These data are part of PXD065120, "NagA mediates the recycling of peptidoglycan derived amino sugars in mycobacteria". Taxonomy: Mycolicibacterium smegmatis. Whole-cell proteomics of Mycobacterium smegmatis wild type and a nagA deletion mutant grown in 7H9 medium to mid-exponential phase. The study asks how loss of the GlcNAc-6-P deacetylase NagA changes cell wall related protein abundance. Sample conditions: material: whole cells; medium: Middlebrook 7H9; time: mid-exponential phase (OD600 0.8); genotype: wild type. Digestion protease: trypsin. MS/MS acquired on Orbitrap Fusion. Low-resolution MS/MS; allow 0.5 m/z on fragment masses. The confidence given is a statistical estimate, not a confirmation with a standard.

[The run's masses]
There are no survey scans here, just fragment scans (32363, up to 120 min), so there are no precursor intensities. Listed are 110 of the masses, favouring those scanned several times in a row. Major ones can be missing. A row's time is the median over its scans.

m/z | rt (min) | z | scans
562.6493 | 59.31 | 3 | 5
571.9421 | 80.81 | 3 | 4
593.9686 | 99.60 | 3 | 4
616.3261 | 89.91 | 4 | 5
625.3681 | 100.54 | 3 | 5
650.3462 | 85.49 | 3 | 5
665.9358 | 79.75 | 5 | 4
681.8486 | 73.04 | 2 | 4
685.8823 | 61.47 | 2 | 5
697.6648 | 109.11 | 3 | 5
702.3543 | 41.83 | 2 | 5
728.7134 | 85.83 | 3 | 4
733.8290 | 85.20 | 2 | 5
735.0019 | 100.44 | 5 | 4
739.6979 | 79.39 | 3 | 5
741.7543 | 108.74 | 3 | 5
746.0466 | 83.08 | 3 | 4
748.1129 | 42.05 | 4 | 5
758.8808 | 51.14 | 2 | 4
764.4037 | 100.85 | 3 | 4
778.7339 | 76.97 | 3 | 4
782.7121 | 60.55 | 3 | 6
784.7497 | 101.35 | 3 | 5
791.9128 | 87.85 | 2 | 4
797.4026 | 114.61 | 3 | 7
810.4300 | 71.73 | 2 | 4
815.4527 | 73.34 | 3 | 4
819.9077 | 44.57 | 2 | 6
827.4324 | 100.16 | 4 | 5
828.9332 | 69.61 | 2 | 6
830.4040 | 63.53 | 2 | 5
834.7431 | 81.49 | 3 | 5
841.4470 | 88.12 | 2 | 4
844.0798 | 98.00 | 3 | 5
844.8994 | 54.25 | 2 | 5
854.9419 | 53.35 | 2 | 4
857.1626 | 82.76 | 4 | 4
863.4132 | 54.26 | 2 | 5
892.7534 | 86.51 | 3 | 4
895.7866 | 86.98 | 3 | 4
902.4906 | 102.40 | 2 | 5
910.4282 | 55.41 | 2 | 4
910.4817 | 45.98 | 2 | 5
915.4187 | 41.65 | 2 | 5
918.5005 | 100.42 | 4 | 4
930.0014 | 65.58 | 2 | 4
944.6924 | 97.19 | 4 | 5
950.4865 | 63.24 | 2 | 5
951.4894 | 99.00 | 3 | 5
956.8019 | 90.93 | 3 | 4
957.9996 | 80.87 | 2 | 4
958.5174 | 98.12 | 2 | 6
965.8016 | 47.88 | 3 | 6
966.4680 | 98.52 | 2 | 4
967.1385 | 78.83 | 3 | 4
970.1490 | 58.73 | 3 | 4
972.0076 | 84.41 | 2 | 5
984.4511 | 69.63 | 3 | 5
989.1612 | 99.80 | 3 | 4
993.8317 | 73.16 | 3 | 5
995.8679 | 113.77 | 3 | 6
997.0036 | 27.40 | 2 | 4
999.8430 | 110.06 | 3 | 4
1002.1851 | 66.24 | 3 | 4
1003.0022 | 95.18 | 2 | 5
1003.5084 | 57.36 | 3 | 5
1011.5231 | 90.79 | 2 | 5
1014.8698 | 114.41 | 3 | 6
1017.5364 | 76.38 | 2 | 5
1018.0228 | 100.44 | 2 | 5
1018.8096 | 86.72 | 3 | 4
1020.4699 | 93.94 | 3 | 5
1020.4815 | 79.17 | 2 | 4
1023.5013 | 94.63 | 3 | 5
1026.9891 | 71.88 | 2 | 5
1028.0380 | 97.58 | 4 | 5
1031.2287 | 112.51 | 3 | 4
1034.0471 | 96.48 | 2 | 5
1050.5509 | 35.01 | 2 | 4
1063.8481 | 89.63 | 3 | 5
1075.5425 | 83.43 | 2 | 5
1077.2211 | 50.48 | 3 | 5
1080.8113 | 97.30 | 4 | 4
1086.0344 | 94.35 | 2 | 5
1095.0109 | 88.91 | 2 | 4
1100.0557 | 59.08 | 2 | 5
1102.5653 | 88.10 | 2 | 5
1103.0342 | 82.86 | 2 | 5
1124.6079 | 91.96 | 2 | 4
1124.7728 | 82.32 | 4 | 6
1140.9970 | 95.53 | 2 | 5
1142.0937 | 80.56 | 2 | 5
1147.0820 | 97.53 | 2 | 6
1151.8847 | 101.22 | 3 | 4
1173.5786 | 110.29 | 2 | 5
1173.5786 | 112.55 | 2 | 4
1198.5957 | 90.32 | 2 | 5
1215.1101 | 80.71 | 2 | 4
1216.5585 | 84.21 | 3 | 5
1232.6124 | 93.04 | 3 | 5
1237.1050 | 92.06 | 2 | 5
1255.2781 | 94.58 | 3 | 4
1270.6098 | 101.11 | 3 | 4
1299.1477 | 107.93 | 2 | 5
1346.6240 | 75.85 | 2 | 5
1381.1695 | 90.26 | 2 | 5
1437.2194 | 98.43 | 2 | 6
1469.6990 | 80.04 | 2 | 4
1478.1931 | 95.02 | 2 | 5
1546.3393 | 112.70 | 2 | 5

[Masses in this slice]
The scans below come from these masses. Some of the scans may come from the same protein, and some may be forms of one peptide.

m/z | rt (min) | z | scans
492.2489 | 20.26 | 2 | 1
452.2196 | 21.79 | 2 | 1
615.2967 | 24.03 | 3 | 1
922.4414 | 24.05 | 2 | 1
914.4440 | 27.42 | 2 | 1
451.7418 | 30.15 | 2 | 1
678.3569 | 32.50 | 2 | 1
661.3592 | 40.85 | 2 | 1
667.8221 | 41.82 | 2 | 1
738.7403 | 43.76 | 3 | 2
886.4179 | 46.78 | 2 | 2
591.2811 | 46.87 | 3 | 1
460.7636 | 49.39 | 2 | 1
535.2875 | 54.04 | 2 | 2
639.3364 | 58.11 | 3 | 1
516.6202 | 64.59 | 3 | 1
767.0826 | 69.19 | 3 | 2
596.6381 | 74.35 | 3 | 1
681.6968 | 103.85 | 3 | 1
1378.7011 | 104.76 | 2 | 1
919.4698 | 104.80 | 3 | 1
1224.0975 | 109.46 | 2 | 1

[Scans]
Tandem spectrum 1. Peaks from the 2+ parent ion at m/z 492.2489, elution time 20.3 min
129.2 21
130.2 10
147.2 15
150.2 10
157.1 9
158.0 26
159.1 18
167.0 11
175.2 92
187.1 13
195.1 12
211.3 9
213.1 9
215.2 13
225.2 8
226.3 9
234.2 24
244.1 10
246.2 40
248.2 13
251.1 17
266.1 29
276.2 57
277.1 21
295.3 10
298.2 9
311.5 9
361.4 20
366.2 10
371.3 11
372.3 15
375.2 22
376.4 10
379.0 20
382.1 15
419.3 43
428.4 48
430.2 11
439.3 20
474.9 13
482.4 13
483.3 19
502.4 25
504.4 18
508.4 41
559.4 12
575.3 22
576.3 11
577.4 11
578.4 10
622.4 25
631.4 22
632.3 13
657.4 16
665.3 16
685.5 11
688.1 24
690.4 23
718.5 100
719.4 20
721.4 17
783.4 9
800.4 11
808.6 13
Annotation:
129.2 → b(2)
175.2 → y(1)
248.2 → b(3)-H2O
266.1 → b(3)
371.3 → y(3)-H2O
419.3 → y(7)-H2O++
428.4 → y(7)++
483.3 → prec-H2O++
502.4 → y(4)
631.4 → y(5)
718.5 → y(6)
719.4 → y(6) isotope
Proposed peptide: AGHSELVDR [near certain, 99%]

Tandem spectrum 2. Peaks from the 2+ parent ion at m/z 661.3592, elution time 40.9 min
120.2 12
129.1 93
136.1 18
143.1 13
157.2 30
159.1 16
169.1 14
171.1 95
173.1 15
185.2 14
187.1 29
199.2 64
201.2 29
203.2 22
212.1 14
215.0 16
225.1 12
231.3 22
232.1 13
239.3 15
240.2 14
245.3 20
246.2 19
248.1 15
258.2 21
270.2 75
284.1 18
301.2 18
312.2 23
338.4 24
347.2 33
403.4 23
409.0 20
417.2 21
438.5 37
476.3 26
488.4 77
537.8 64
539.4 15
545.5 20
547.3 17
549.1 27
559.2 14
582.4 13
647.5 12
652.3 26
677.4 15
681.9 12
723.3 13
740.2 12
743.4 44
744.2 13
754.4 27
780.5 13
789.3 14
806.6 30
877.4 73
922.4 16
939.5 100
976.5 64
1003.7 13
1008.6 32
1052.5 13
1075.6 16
Annotation:
129.1 → a(2)
136.1 → imm(Y)
157.2 → b(2)
201.2 → y(2)-NH3
270.2 → b(3)
539.4 → y(5)
754.4 → y(7)
939.5 → y(9)
1052.5 → y(10)
Proposed peptide: VGLIGQTNYSAAK [very likely, 90%]

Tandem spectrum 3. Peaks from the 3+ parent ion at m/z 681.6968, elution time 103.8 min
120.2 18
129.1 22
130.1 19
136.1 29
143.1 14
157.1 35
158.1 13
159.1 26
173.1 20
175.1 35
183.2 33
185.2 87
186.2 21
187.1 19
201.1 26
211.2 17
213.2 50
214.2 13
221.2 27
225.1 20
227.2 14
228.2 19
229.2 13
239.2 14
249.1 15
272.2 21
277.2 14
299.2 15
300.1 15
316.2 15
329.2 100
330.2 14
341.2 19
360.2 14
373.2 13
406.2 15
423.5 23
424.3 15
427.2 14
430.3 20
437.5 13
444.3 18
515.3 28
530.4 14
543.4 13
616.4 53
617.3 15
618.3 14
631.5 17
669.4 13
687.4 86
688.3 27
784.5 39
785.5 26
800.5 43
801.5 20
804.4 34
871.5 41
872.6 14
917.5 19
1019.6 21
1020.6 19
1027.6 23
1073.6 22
Annotation:
120.2 → imm(F)
157.1 → y(1)-H2O
175.1 → y(1)
185.2 → a(2)
213.2 → b(2)
272.2 → y(2)
329.2 → y(3)
360.2 → b(3)
427.2 → y(4)-NH3
444.3 → y(4)
515.3 → y(5)
616.4 → y(6)
617.3 → y(6) isotope
669.4 → y(7)-H2O
687.4 → y(7)
688.3 → y(7) isotope
800.5 → y(8)
801.5 → y(8) isotope
804.4 → b(7)
871.5 → y(9)
872.6 → y(9) isotope
917.5 → b(8)
1027.6 → y(11)
1073.6 → b(10)
Proposed peptide: IVFEEGEIVGVALATADGPR [near certain, 99%]

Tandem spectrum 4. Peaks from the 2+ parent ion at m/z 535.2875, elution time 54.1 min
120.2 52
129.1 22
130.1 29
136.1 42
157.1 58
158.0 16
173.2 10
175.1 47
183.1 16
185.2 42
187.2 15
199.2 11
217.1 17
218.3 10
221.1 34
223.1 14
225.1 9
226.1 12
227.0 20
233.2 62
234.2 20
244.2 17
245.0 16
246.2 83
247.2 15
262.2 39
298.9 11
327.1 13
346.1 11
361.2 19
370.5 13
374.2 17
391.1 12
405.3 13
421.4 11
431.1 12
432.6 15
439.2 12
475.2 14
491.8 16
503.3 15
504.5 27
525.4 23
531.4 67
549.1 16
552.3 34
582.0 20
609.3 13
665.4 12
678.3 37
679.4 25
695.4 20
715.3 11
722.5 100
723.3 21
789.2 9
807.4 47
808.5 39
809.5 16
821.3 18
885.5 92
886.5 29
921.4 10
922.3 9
Annotation:
136.1 → imm(Y)
157.1 → a(2)
175.1 → y(1)
185.2 → b(2)
405.3 → b(4)
439.2 → y(3)
491.8 → y(8)++
552.3 → y(4)
665.4 → y(5)
722.5 → y(6)
723.3 → y(6) isotope
885.5 → y(7)
886.5 → y(7) isotope
Proposed peptide: SPYGLLYTR [near certain, 99%]

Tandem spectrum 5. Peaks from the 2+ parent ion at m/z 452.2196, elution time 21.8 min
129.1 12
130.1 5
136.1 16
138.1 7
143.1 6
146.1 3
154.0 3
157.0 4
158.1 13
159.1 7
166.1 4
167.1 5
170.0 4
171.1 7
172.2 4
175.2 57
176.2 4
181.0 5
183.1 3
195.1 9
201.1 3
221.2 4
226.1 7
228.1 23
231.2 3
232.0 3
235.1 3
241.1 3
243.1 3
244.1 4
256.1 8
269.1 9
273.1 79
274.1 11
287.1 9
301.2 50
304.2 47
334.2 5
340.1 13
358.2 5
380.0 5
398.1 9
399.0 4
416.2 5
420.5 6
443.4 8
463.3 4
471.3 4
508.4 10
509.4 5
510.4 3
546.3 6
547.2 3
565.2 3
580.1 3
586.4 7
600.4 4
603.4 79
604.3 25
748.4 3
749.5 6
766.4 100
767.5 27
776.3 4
Annotation:
136.1 → imm(Y)
158.1 → y(1)-NH3
175.2 → y(1)
273.1 → a(2)
287.1 → y(2)-NH3
301.2 → b(2)
304.2 → y(2)
340.1 → b(3)-H2O
358.2 → b(3)
416.2 → y(3)-NH3
471.3 → b(4)
546.3 → y(4)
586.4 → y(5)-NH3
600.4 → b(5)
603.4 → y(5)
604.3 → y(5) isotope
748.4 → y(6)-H2O
766.4 → y(6)
767.5 → y(6) isotope
Proposed peptide: HYGIEER [near certain, 99%]

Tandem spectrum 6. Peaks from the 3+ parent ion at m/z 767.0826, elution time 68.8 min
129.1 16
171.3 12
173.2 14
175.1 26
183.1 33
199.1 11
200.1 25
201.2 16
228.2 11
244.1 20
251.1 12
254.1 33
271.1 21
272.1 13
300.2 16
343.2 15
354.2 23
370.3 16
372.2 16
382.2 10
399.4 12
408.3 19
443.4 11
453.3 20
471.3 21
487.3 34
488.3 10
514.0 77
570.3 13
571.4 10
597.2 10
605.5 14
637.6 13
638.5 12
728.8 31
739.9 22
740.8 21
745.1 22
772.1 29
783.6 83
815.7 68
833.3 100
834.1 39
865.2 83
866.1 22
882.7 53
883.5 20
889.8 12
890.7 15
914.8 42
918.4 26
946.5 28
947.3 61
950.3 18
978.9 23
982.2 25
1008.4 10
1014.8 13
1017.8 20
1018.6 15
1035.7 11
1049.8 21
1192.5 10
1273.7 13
Annotation:
173.2 → y(2)
200.1 → a(2)
228.2 → b(2)
254.1 → y(3)-H2O
343.2 → b(3)
453.3 → b(4)-H2O
471.3 → b(4)
487.3 → y(6)
488.3 → y(6) isotope
1014.8 → b(19)++
Proposed peptide: KVDQIWLFAVEGVEVVGASVPG [very likely, 90%]; else VTAAGAVVSGVIPM(ox)VDRGDIAAGR as its M+1 isotope [long shot, 5%]

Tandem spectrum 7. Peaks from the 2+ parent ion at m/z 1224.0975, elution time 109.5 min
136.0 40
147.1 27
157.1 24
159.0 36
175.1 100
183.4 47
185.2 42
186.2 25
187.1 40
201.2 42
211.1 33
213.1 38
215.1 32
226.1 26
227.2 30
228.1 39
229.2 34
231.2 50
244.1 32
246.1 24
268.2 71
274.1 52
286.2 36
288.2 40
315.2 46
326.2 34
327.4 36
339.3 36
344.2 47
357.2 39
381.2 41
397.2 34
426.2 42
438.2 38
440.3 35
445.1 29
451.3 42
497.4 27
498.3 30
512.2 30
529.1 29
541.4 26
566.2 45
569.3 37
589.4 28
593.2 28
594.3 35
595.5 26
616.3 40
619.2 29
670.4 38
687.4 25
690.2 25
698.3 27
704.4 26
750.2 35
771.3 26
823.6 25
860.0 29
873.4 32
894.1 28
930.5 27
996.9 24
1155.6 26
Annotation:
136.0 → imm(Y)
157.1 → y(1)-H2O
159.0 → imm(W)
175.1 → y(1)
268.2 → b(3)-H2O
286.2 → b(3)
288.2 → y(2)
339.3 → b(4)-H2O
357.2 → b(4)
451.3 → y(3)
566.2 → y(4)
698.3 → b(8)-NH3
823.6 → y(13)++
Proposed peptide: ATLAATGESWSAFEQFALDYLR [very likely, 90%]

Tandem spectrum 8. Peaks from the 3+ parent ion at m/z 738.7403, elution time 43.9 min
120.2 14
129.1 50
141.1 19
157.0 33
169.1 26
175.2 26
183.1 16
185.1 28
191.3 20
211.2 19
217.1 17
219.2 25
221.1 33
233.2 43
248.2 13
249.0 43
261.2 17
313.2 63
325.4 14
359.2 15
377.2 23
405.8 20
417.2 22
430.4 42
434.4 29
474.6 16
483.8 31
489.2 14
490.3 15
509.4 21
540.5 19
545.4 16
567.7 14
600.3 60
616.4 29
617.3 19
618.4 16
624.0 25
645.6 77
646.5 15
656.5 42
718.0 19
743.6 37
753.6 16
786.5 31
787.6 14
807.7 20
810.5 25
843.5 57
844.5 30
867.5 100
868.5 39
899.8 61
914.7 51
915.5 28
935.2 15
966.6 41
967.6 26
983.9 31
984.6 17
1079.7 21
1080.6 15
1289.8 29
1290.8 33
Annotation:
120.2 → a(1)
175.2 → y(1)
221.1 → a(2)
249.0 → b(2)
359.2 → y(3)
377.2 → y(7)++
405.8 → y(8)++
417.2 → b(4)
430.4 → y(4)
434.4 → y(9)++
483.8 → y(10)++
540.5 → y(11)++
545.4 → y(5)
600.3 → y(18)+++
616.4 → y(6)
624.0 → y(19)+++
645.6 → y(13)++
656.5 → y(20)+++
743.6 → y(15)++
807.7 → y(16)++
810.5 → y(8)
867.5 → y(9)
868.5 → y(9) isotope
899.8 → y(18)++
935.2 → y(19)++
966.6 → y(10)
967.6 → y(10) isotope
983.9 → y(20)++
1079.7 → y(11)
1080.6 → y(11) isotope
1289.8 → y(13)
Proposed peptide: M(ox)TPAPSKPVPILVGGHADAALR [near certain, 99%]

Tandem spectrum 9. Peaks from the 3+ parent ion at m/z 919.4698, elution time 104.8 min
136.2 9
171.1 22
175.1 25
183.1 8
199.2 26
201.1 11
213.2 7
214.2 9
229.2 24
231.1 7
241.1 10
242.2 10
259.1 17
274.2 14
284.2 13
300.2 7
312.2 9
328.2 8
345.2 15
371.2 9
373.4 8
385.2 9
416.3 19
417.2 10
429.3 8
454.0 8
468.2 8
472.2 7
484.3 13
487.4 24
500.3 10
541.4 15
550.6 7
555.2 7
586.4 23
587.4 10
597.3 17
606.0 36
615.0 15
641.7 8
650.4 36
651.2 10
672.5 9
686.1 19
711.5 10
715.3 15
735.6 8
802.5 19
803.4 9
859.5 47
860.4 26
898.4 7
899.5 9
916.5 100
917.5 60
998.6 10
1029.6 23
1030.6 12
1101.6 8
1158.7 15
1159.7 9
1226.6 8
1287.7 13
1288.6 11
Annotation:
171.1 → a(2)
175.1 → y(1)
199.2 → b(2)
274.2 → y(2)
312.2 → b(3)
345.2 → y(3)
416.3 → y(4)
484.3 → b(5)
487.4 → y(5)
586.4 → y(6)
587.4 → y(6) isotope
597.3 → b(6)
650.4 → b(13)++
686.1 → b(14)++
711.5 → b(7)
715.3 → y(7)
735.6 → b(15)++
802.5 → y(8)
803.4 → y(8) isotope
859.5 → y(9)
860.4 → y(9) isotope
899.5 → y(10)-NH3 or a(9)
916.5 → y(10)
917.5 → y(10) isotope
998.6 → b(10)
1029.6 → y(11)
1030.6 → y(11) isotope
1158.7 → y(12)
1159.7 → y(12) isotope
1287.7 → y(13)
1288.6 → y(13) isotope
Proposed peptide: VVLGDLNSEATEAAVEELGGSEVAAAVR [near certain, 99%]

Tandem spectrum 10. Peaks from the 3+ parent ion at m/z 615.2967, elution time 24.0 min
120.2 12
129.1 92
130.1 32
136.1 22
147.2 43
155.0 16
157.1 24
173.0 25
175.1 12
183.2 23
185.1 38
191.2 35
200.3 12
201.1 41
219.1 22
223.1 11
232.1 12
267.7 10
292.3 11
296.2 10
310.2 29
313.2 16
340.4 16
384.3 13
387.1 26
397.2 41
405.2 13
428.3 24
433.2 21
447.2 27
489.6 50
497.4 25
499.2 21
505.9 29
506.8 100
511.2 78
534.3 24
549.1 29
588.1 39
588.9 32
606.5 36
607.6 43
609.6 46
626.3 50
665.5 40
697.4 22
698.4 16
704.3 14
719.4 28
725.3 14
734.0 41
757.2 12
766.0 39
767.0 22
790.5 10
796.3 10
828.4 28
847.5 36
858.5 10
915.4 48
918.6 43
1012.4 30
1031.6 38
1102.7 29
Annotation:
129.1 → y(1)-H2O
136.1 → imm(Y)
147.2 → y(1)
173.0 → a(2)
183.2 → b(2)-H2O
201.1 → b(2)
267.7 → y(4)++
296.2 → b(3)-H2O
310.2 → y(2)
397.2 → y(3)
433.2 → b(4)-H2O
497.4 → b(9)++
511.2 → y(13)+++
534.3 → y(4)
606.5 → b(11)++
609.6 → prec-H2O+++
697.4 → y(12)++
704.3 → y(6)
766.0 → y(13)++
Proposed peptide: EAIHDGRVDM(ox)AVHSYK [near certain, 99%]

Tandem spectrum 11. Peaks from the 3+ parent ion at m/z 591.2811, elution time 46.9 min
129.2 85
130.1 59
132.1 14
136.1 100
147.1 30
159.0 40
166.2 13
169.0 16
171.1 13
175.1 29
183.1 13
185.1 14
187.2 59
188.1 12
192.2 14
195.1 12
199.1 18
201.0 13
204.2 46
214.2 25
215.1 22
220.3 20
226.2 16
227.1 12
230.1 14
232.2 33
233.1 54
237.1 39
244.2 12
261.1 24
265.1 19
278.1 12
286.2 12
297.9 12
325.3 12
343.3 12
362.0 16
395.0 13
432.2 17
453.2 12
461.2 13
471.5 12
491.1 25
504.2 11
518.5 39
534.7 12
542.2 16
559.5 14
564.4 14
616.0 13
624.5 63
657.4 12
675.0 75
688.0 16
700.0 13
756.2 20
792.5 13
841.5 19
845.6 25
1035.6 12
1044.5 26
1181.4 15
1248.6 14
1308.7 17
Annotation:
129.2 → y(1)-H2O
136.1 → imm(Y)
147.1 → y(1)
187.2 → y(2)-NH3
204.2 → y(2)
233.1 → a(2)
261.1 → b(2)
432.2 → y(4)
518.5 → y(9)++
624.5 → y(11)++
675.0 → y(12)++
1035.6 → y(9)
Proposed peptide: YPYTPDGNREFLDGK [near certain, 99%]

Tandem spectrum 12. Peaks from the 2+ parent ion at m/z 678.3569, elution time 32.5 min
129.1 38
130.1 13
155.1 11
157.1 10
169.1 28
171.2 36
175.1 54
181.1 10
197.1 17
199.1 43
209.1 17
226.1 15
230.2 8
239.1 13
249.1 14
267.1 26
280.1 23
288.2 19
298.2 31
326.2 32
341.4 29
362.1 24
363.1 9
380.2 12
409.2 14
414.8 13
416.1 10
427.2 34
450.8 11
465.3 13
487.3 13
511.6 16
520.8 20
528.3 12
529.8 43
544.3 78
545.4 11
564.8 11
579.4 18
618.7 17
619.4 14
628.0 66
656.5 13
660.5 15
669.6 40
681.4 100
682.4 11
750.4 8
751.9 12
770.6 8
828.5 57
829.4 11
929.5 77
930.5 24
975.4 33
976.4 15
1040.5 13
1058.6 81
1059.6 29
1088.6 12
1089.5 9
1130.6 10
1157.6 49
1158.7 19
Annotation:
157.1 → y(1)-H2O
171.2 → a(2)
175.1 → y(1)
181.1 → b(2)-H2O
199.1 → b(2)
288.2 → y(2)
298.2 → b(3)
341.4 → y(6)++
409.2 → b(4)-H2O
414.8 → y(7)++
427.2 → b(4)
465.3 → y(8)++
487.3 → y(4)
528.3 → b(5)
529.8 → y(9)++
544.3 → y(5)
545.4 → y(5) isotope
579.4 → y(10)++
628.0 → y(11)++
669.6 → prec-H2O++
681.4 → y(6)
682.4 → y(6) isotope
828.5 → y(7)
829.4 → y(7) isotope
929.5 → y(8)
930.5 → y(8) isotope
1040.5 → y(9)-H2O or a(10)
1058.6 → y(9)
1059.6 → y(9) isotope
1157.6 → y(10)
1158.7 → y(10) isotope
Proposed peptide: TPVETFHGAQLR [near certain, 99%]

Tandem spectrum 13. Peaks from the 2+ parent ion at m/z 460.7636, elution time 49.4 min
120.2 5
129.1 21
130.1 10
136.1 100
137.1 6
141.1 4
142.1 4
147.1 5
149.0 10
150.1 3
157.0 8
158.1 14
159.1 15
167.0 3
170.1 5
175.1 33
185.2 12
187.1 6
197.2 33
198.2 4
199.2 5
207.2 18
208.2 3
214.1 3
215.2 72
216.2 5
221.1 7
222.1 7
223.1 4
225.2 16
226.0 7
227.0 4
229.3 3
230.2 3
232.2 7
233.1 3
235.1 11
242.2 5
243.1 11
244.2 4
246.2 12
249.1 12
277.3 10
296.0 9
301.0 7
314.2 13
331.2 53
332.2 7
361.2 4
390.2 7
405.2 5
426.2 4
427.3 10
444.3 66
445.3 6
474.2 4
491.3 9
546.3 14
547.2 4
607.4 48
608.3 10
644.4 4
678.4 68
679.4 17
Annotation:
136.1 → imm(Y)
157.0 → y(1)-H2O
158.1 → y(1)-NH3
175.1 → y(1)
215.2 → a(2)
225.2 → b(2)-H2O
243.1 → b(2)
314.2 → b(3)
331.2 → y(3)
426.2 → y(4)-H2O
427.3 → y(4)-NH3
444.3 → y(4)
445.3 → y(4) isotope
607.4 → y(5)
608.3 → y(5) isotope
678.4 → y(6)
679.4 → y(6) isotope
Proposed peptide: ELAYLGVR [near certain, 99%]

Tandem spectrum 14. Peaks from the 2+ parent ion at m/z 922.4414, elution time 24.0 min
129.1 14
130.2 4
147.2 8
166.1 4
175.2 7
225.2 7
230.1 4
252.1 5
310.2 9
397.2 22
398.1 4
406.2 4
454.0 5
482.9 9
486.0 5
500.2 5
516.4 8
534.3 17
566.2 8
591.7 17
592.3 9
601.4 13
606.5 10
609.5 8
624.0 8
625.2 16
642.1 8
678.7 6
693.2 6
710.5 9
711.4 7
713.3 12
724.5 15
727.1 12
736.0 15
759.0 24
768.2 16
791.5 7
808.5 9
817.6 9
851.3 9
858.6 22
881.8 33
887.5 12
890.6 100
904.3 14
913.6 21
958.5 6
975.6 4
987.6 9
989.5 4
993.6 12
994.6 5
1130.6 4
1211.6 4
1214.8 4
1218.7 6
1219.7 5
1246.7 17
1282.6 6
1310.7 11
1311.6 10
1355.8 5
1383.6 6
Same neutral mass as scan 10, in a different charge state and at about the same time. Recurring here: that scan's b(11)++, y(1), y(2), y(3) and y(4).
Annotation:
129.1 → y(1)-H2O
147.2 → y(1)
310.2 → y(2)
397.2 → y(3)
398.1 → y(3) isotope
516.4 → y(4)-H2O
534.3 → y(4)
566.2 → b(5)
606.5 → b(11)++
724.5 → b(13)++
768.2 → b(14)++
851.3 → y(7)
913.6 → prec-H2O++
975.6 → b(9)-H2O
993.6 → b(9)
994.6 → b(9) isotope
1211.6 → b(11)
1282.6 → a(12)
1310.7 → b(12)
1311.6 → b(12) isotope
Proposed peptide: EAIHDGRVDM(ox)AVHSYK [very likely, 90%]

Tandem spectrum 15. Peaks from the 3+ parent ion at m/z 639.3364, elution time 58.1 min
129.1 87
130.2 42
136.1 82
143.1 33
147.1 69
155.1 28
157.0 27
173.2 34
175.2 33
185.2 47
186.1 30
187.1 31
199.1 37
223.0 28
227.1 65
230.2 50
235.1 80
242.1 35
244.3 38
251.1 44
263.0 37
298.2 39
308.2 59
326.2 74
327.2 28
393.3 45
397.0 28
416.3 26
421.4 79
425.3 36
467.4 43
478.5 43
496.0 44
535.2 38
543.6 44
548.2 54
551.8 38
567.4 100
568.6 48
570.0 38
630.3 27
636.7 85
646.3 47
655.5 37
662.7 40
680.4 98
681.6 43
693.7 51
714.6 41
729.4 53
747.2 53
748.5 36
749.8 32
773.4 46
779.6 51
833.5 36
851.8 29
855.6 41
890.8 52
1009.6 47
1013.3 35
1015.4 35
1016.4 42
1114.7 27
Annotation:
129.1 → y(1)-H2O
147.1 → y(1)
242.1 → y(2)-H2O or b(2)-H2O
397.0 → y(3)
567.4 → y(5)
568.6 → y(5) isotope
680.4 → y(6)
681.6 → y(6) isotope
747.2 → b(6)
779.6 → y(7)
Proposed peptide: KMTEEQFDQVIAVHLK [near certain, 99%]

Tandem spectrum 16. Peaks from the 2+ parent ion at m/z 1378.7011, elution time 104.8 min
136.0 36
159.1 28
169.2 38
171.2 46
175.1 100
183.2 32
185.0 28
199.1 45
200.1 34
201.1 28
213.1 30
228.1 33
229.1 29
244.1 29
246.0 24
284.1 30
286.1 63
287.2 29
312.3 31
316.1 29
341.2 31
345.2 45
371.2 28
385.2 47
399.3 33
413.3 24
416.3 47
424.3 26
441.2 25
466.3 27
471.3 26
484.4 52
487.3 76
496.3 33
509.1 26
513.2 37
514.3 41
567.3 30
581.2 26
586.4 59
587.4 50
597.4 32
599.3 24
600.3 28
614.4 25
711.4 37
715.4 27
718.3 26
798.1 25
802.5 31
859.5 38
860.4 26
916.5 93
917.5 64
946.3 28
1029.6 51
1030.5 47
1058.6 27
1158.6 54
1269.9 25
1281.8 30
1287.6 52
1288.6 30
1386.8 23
Same neutral mass as scan 9, in a different charge state and at about the same time. The peaks in common include scan 9's y(6), y(7), y(8), y(9), y(10), y(11), y(12) and y(13).
Annotation:
171.2 → a(2)
175.1 → y(1)
199.1 → b(2)
284.1 → a(3)
312.3 → b(3)
341.2 → a(4)
345.2 → y(3)
416.3 → y(4)
466.3 → b(5)-H2O
484.4 → b(5)
487.3 → y(5)
586.4 → y(6)
597.4 → b(6)
711.4 → b(7)
715.4 → y(7)
802.5 → y(8)
859.5 → y(9)
860.4 → y(9) isotope
916.5 → y(10)
917.5 → y(10) isotope
1029.6 → y(11)
1158.6 → y(12)
1287.6 → y(13)
1288.6 → y(13) isotope
1386.8 → y(14)
Proposed peptide: VVLGDLNSEATEAAVEELGGSEVAAAVR [near certain, 99%]

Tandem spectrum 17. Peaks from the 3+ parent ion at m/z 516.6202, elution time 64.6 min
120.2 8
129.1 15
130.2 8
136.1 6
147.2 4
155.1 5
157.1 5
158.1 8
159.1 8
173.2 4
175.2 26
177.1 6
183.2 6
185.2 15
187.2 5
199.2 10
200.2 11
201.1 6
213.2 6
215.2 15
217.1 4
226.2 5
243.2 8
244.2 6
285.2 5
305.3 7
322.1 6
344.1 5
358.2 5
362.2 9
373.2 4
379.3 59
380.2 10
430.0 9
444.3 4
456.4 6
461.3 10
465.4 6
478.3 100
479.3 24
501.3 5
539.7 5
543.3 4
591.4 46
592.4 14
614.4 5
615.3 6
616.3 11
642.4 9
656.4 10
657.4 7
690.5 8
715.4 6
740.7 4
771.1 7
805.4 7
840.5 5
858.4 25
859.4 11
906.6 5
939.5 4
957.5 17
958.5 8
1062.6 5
Annotation:
120.2 → imm(F)
157.1 → y(1)-H2O
158.1 → y(1)-NH3
175.2 → y(1)
215.2 → a(2)
243.2 → b(2)
305.3 → y(2)-NH3
322.1 → y(2)
358.2 → b(3)
362.2 → y(3)-NH3
379.3 → y(3)
380.2 → y(3) isotope
430.0 → b(8)++
461.3 → y(4)-NH3
478.3 → y(4)
543.3 → b(5)
591.4 → y(5)
592.4 → y(5) isotope
642.4 → b(6)
690.5 → y(6)
805.4 → y(7)
840.5 → b(8)-H2O
858.4 → b(8)
859.4 → b(8) isotope
906.6 → y(8)
939.5 → b(9)-H2O
957.5 → b(9)
958.5 → b(9) isotope
1062.6 → y(10)
Proposed peptide: LEDKGVTDVIVGFR [near certain, 99%]

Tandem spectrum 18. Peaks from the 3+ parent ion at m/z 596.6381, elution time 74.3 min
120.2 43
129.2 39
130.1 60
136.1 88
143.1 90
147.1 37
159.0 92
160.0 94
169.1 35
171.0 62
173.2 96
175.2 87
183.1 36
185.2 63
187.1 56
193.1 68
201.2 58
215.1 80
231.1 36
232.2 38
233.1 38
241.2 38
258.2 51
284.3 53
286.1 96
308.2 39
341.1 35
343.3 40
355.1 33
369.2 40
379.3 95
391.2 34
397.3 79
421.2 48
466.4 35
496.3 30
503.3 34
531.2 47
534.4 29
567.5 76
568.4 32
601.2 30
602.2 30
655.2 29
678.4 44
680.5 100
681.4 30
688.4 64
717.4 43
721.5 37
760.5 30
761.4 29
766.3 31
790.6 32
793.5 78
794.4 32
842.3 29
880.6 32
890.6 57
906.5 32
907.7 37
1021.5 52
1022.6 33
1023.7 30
Against scan 15, this peptide measures about 128.09 Da lighter. Shared peaks include scan 15's y(1), y(3), y(5) and y(6).
Annotation:
120.2 → imm(F)
129.2 → y(1)-H2O
147.1 → y(1)
379.3 → y(3)-H2O
397.3 → y(3)
496.3 → y(4)
567.5 → y(5)
568.4 → y(5) isotope
601.2 → b(5)-H2O
680.5 → y(6)
681.4 → y(6) isotope
766.3 → b(6)
907.7 → y(8)
Proposed peptide: MTEEQFDQVIAVHLK [near certain, 99%]

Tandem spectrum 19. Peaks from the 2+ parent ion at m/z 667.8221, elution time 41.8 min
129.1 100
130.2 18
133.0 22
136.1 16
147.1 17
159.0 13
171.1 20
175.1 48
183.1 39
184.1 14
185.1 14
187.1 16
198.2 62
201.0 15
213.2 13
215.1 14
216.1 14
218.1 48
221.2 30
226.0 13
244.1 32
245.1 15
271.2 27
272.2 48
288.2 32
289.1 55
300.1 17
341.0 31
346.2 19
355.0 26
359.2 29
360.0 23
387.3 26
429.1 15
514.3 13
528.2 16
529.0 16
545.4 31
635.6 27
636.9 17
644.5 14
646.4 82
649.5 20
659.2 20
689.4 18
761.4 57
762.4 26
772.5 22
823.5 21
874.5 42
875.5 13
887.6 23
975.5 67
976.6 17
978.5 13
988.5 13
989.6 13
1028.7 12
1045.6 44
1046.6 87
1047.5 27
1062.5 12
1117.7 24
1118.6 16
Annotation:
175.1 → y(1)
218.1 → b(2)
271.2 → y(2)-NH3 or b(3)-H2O
288.2 → y(2)
289.1 → b(3)
387.3 → y(3)
646.4 → y(6)
689.4 → b(7)
761.4 → y(7)
762.4 → y(7) isotope
874.5 → y(8)
875.5 → y(8) isotope
975.5 → y(9)
976.6 → y(9) isotope
1046.6 → y(10)
1117.7 → y(11)
1118.6 → y(11) isotope
Proposed peptide: GC(cam)AATLDGSDVIR [near certain, 99%]

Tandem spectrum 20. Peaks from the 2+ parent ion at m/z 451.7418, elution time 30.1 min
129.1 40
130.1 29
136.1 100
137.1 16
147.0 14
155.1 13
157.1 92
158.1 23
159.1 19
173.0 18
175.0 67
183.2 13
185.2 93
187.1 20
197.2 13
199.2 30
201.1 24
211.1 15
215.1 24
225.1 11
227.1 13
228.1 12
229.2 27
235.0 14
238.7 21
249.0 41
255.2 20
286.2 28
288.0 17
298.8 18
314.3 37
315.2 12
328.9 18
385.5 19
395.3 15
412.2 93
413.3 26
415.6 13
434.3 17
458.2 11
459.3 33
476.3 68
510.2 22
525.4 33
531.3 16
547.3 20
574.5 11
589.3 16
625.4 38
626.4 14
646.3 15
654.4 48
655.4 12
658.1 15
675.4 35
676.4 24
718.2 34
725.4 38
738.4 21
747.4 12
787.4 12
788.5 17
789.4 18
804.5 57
Annotation:
157.1 → a(2) or y(1)-H2O
175.0 → y(1)
185.2 → b(2)
215.1 → y(2)-NH3
238.7 → y(4)++
286.2 → a(3)
314.3 → b(3)
395.3 → y(7)++
476.3 → y(4)
589.3 → y(5)
718.2 → y(6)
789.4 → y(7)
Proposed peptide: LAEIPM(ox)GR [near certain, 99%]

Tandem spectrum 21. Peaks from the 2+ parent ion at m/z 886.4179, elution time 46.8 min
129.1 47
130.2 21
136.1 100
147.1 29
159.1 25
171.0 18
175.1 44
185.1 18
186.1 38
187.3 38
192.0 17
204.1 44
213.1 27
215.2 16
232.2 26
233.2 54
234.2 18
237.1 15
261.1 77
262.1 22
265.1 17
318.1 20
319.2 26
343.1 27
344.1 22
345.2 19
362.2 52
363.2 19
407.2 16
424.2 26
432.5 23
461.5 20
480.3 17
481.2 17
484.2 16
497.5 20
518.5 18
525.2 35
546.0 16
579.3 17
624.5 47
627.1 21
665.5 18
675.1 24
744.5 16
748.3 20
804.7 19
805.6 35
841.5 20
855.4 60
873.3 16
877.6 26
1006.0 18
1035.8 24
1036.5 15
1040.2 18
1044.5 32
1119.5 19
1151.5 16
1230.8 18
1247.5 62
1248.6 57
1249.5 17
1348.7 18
The same neutral mass as scan 11, in a different charge state and at about the same time. The peaks in common include scan 11's b(2), y(1), y(2), y(9)++, y(11)++ and y(12)++.
Annotation:
129.1 → y(1)-H2O
147.1 → y(1)
186.1 → y(2)-H2O
204.1 → y(2)
233.2 → a(2)
261.1 → b(2)
319.2 → y(3)
424.2 → b(3)
518.5 → y(9)++
525.2 → b(4)
579.3 → y(5)
624.5 → y(11)++
675.1 → y(12)++
877.6 → prec-H2O++
1036.5 → a(9)
1247.5 → y(11)
1248.6 → y(11) isotope
1348.7 → y(12)
Proposed peptide: YPYTPDGNREFLDGK [near certain, 99%]

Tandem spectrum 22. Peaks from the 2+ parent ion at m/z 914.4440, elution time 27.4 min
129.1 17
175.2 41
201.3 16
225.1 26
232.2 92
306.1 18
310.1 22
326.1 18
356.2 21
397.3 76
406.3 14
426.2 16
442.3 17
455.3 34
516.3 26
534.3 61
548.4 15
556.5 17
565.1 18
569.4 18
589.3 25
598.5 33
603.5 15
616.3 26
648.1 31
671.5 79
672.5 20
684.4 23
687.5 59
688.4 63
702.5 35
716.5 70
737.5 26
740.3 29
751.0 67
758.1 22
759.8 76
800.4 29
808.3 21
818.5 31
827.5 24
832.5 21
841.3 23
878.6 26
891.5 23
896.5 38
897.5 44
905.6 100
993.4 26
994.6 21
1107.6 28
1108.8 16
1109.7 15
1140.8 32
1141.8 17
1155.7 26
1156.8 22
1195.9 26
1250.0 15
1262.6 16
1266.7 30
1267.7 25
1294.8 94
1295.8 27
Relative to scan 14, the neutral mass is about 15.99 Da lighter. Shared peaks include that scan's b(9), y(2), y(3) and y(4). Shifted by that mass, divided by the ion's charge: scan 14's b(11)++ to 598.5, b(12) to 1294.8, b(13)++ to 716.5, b(14)++ to 759.8.
Annotation:
129.1 → y(1)-H2O
201.3 → b(2)
310.1 → y(2)
397.3 → y(3)
516.3 → y(4)-H2O or y(9)-H2O++
534.3 → y(4)
548.4 → b(5)-H2O
598.5 → b(11)++
603.5 → y(10)++
616.3 → y(5)-NH3
648.1 → b(12)++
716.5 → b(13)++
758.1 → y(13)++
759.8 → b(14)++
878.6 → b(8)
905.6 → prec-H2O++
993.4 → b(9)
994.6 → b(9) isotope
1107.6 → b(10)-NH3
1108.8 → b(10)-NH3 isotope
1262.6 → y(11)
1266.7 → a(12)
1294.8 → b(12)
1295.8 → b(12) isotope
Proposed peptide: EAIHDGRVDMAVHSYK [near certain, 99%]

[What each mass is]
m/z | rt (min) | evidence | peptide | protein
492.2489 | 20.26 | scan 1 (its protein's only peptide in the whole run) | AGHSELVDR | Prokaryotic metallothionein (A0QTA0) (rests on one peptide)
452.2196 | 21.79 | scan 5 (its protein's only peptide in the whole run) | HYGIEER | rshA (rests on one peptide)
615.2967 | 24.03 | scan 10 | EAIHDGRVDM(ox)AVHSYK | hemC
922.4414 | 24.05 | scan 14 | EAIHDGRVDM(ox)AVHSYK | hemC
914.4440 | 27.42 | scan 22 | EAIHDGRVDMAVHSYK | hemC
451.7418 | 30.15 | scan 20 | LAEIPM(ox)GR | fabG2
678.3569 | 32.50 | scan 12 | TPVETFHGAQLR | FAD-dependent oxidoreductase 2 FAD binding domain-containing protein (A0QUG2)
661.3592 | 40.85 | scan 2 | VGLIGQTNYSAAK | fabG2
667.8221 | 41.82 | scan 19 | GC(cam)AATLDGSDVIR | hemC
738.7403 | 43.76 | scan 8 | M(ox)TPAPSKPVPILVGGHADAALR | Luciferase-like domain-containing protein (A4ZHT5)
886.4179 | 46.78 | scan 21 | YPYTPDGNREFLDGK | Luciferase-like domain-containing protein (A4ZHT5)
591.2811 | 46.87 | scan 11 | YPYTPDGNREFLDGK | Luciferase-like domain-containing protein (A4ZHT5)
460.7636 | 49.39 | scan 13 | ELAYLGVR | fabG2
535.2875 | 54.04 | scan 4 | SPYGLLYTR | FAD-dependent oxidoreductase 2 FAD binding domain-containing protein (A0QUG2)
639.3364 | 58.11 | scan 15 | KMTEEQFDQVIAVHLK | fabG2
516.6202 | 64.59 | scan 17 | LEDKGVTDVIVGFR | Luciferase-like domain-containing protein (A4ZHT5)
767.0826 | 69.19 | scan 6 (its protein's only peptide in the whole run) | KVDQIWLFAVEGVEVVGASVPG | Arabinose-proton symporter (A0QTY0) (rests on one peptide)
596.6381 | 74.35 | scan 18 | MTEEQFDQVIAVHLK | fabG2
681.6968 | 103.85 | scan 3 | IVFEEGEIVGVALATADGPR | FAD-dependent oxidoreductase 2 FAD binding domain-containing protein (A0QUG2)
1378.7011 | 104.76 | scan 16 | VVLGDLNSEATEAAVEELGGSEVAAAVR | fabG2
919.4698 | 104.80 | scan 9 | VVLGDLNSEATEAAVEELGGSEVAAAVR | fabG2
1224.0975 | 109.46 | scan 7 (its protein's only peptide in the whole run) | ATLAATGESWSAFEQFALDYLR | Transcriptional regulator, TetR family protein (A0QXS3) (rests on one peptide)

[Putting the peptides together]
- Scans 2, 9, 13, 15, 16, 18 and 20: 6 peptides of 3-oxoacyl-acyl-carrier protein reductase fabG2 (fabG2, I7G7I4). These scans cover residues 33-60, 100-115, 146-158, 171-178 and 204-211 of its 246 residues.
- Scans 3, 4 and 12: 3 peptides of FAD-dependent oxidoreductase 2 FAD binding domain-containing protein (MSMEG_2197, A0QUG2). These scans cover residues 96-107, 116-124 and 185-204 of its 275 residues.
- Scans 8, 11, 17 and 21: 3 peptides of Luciferase-like domain-containing protein (MSMEG5533, A4ZHT5). These scans cover residues 48-62, 170-191 and 253-266 of its 296 residues.
- Scans 10, 14, 19 and 22: 2 peptides of Porphobilinogen deaminase (hemC, A0QR18). These scans cover residues 67-82 and 269-281 of its 318 residues.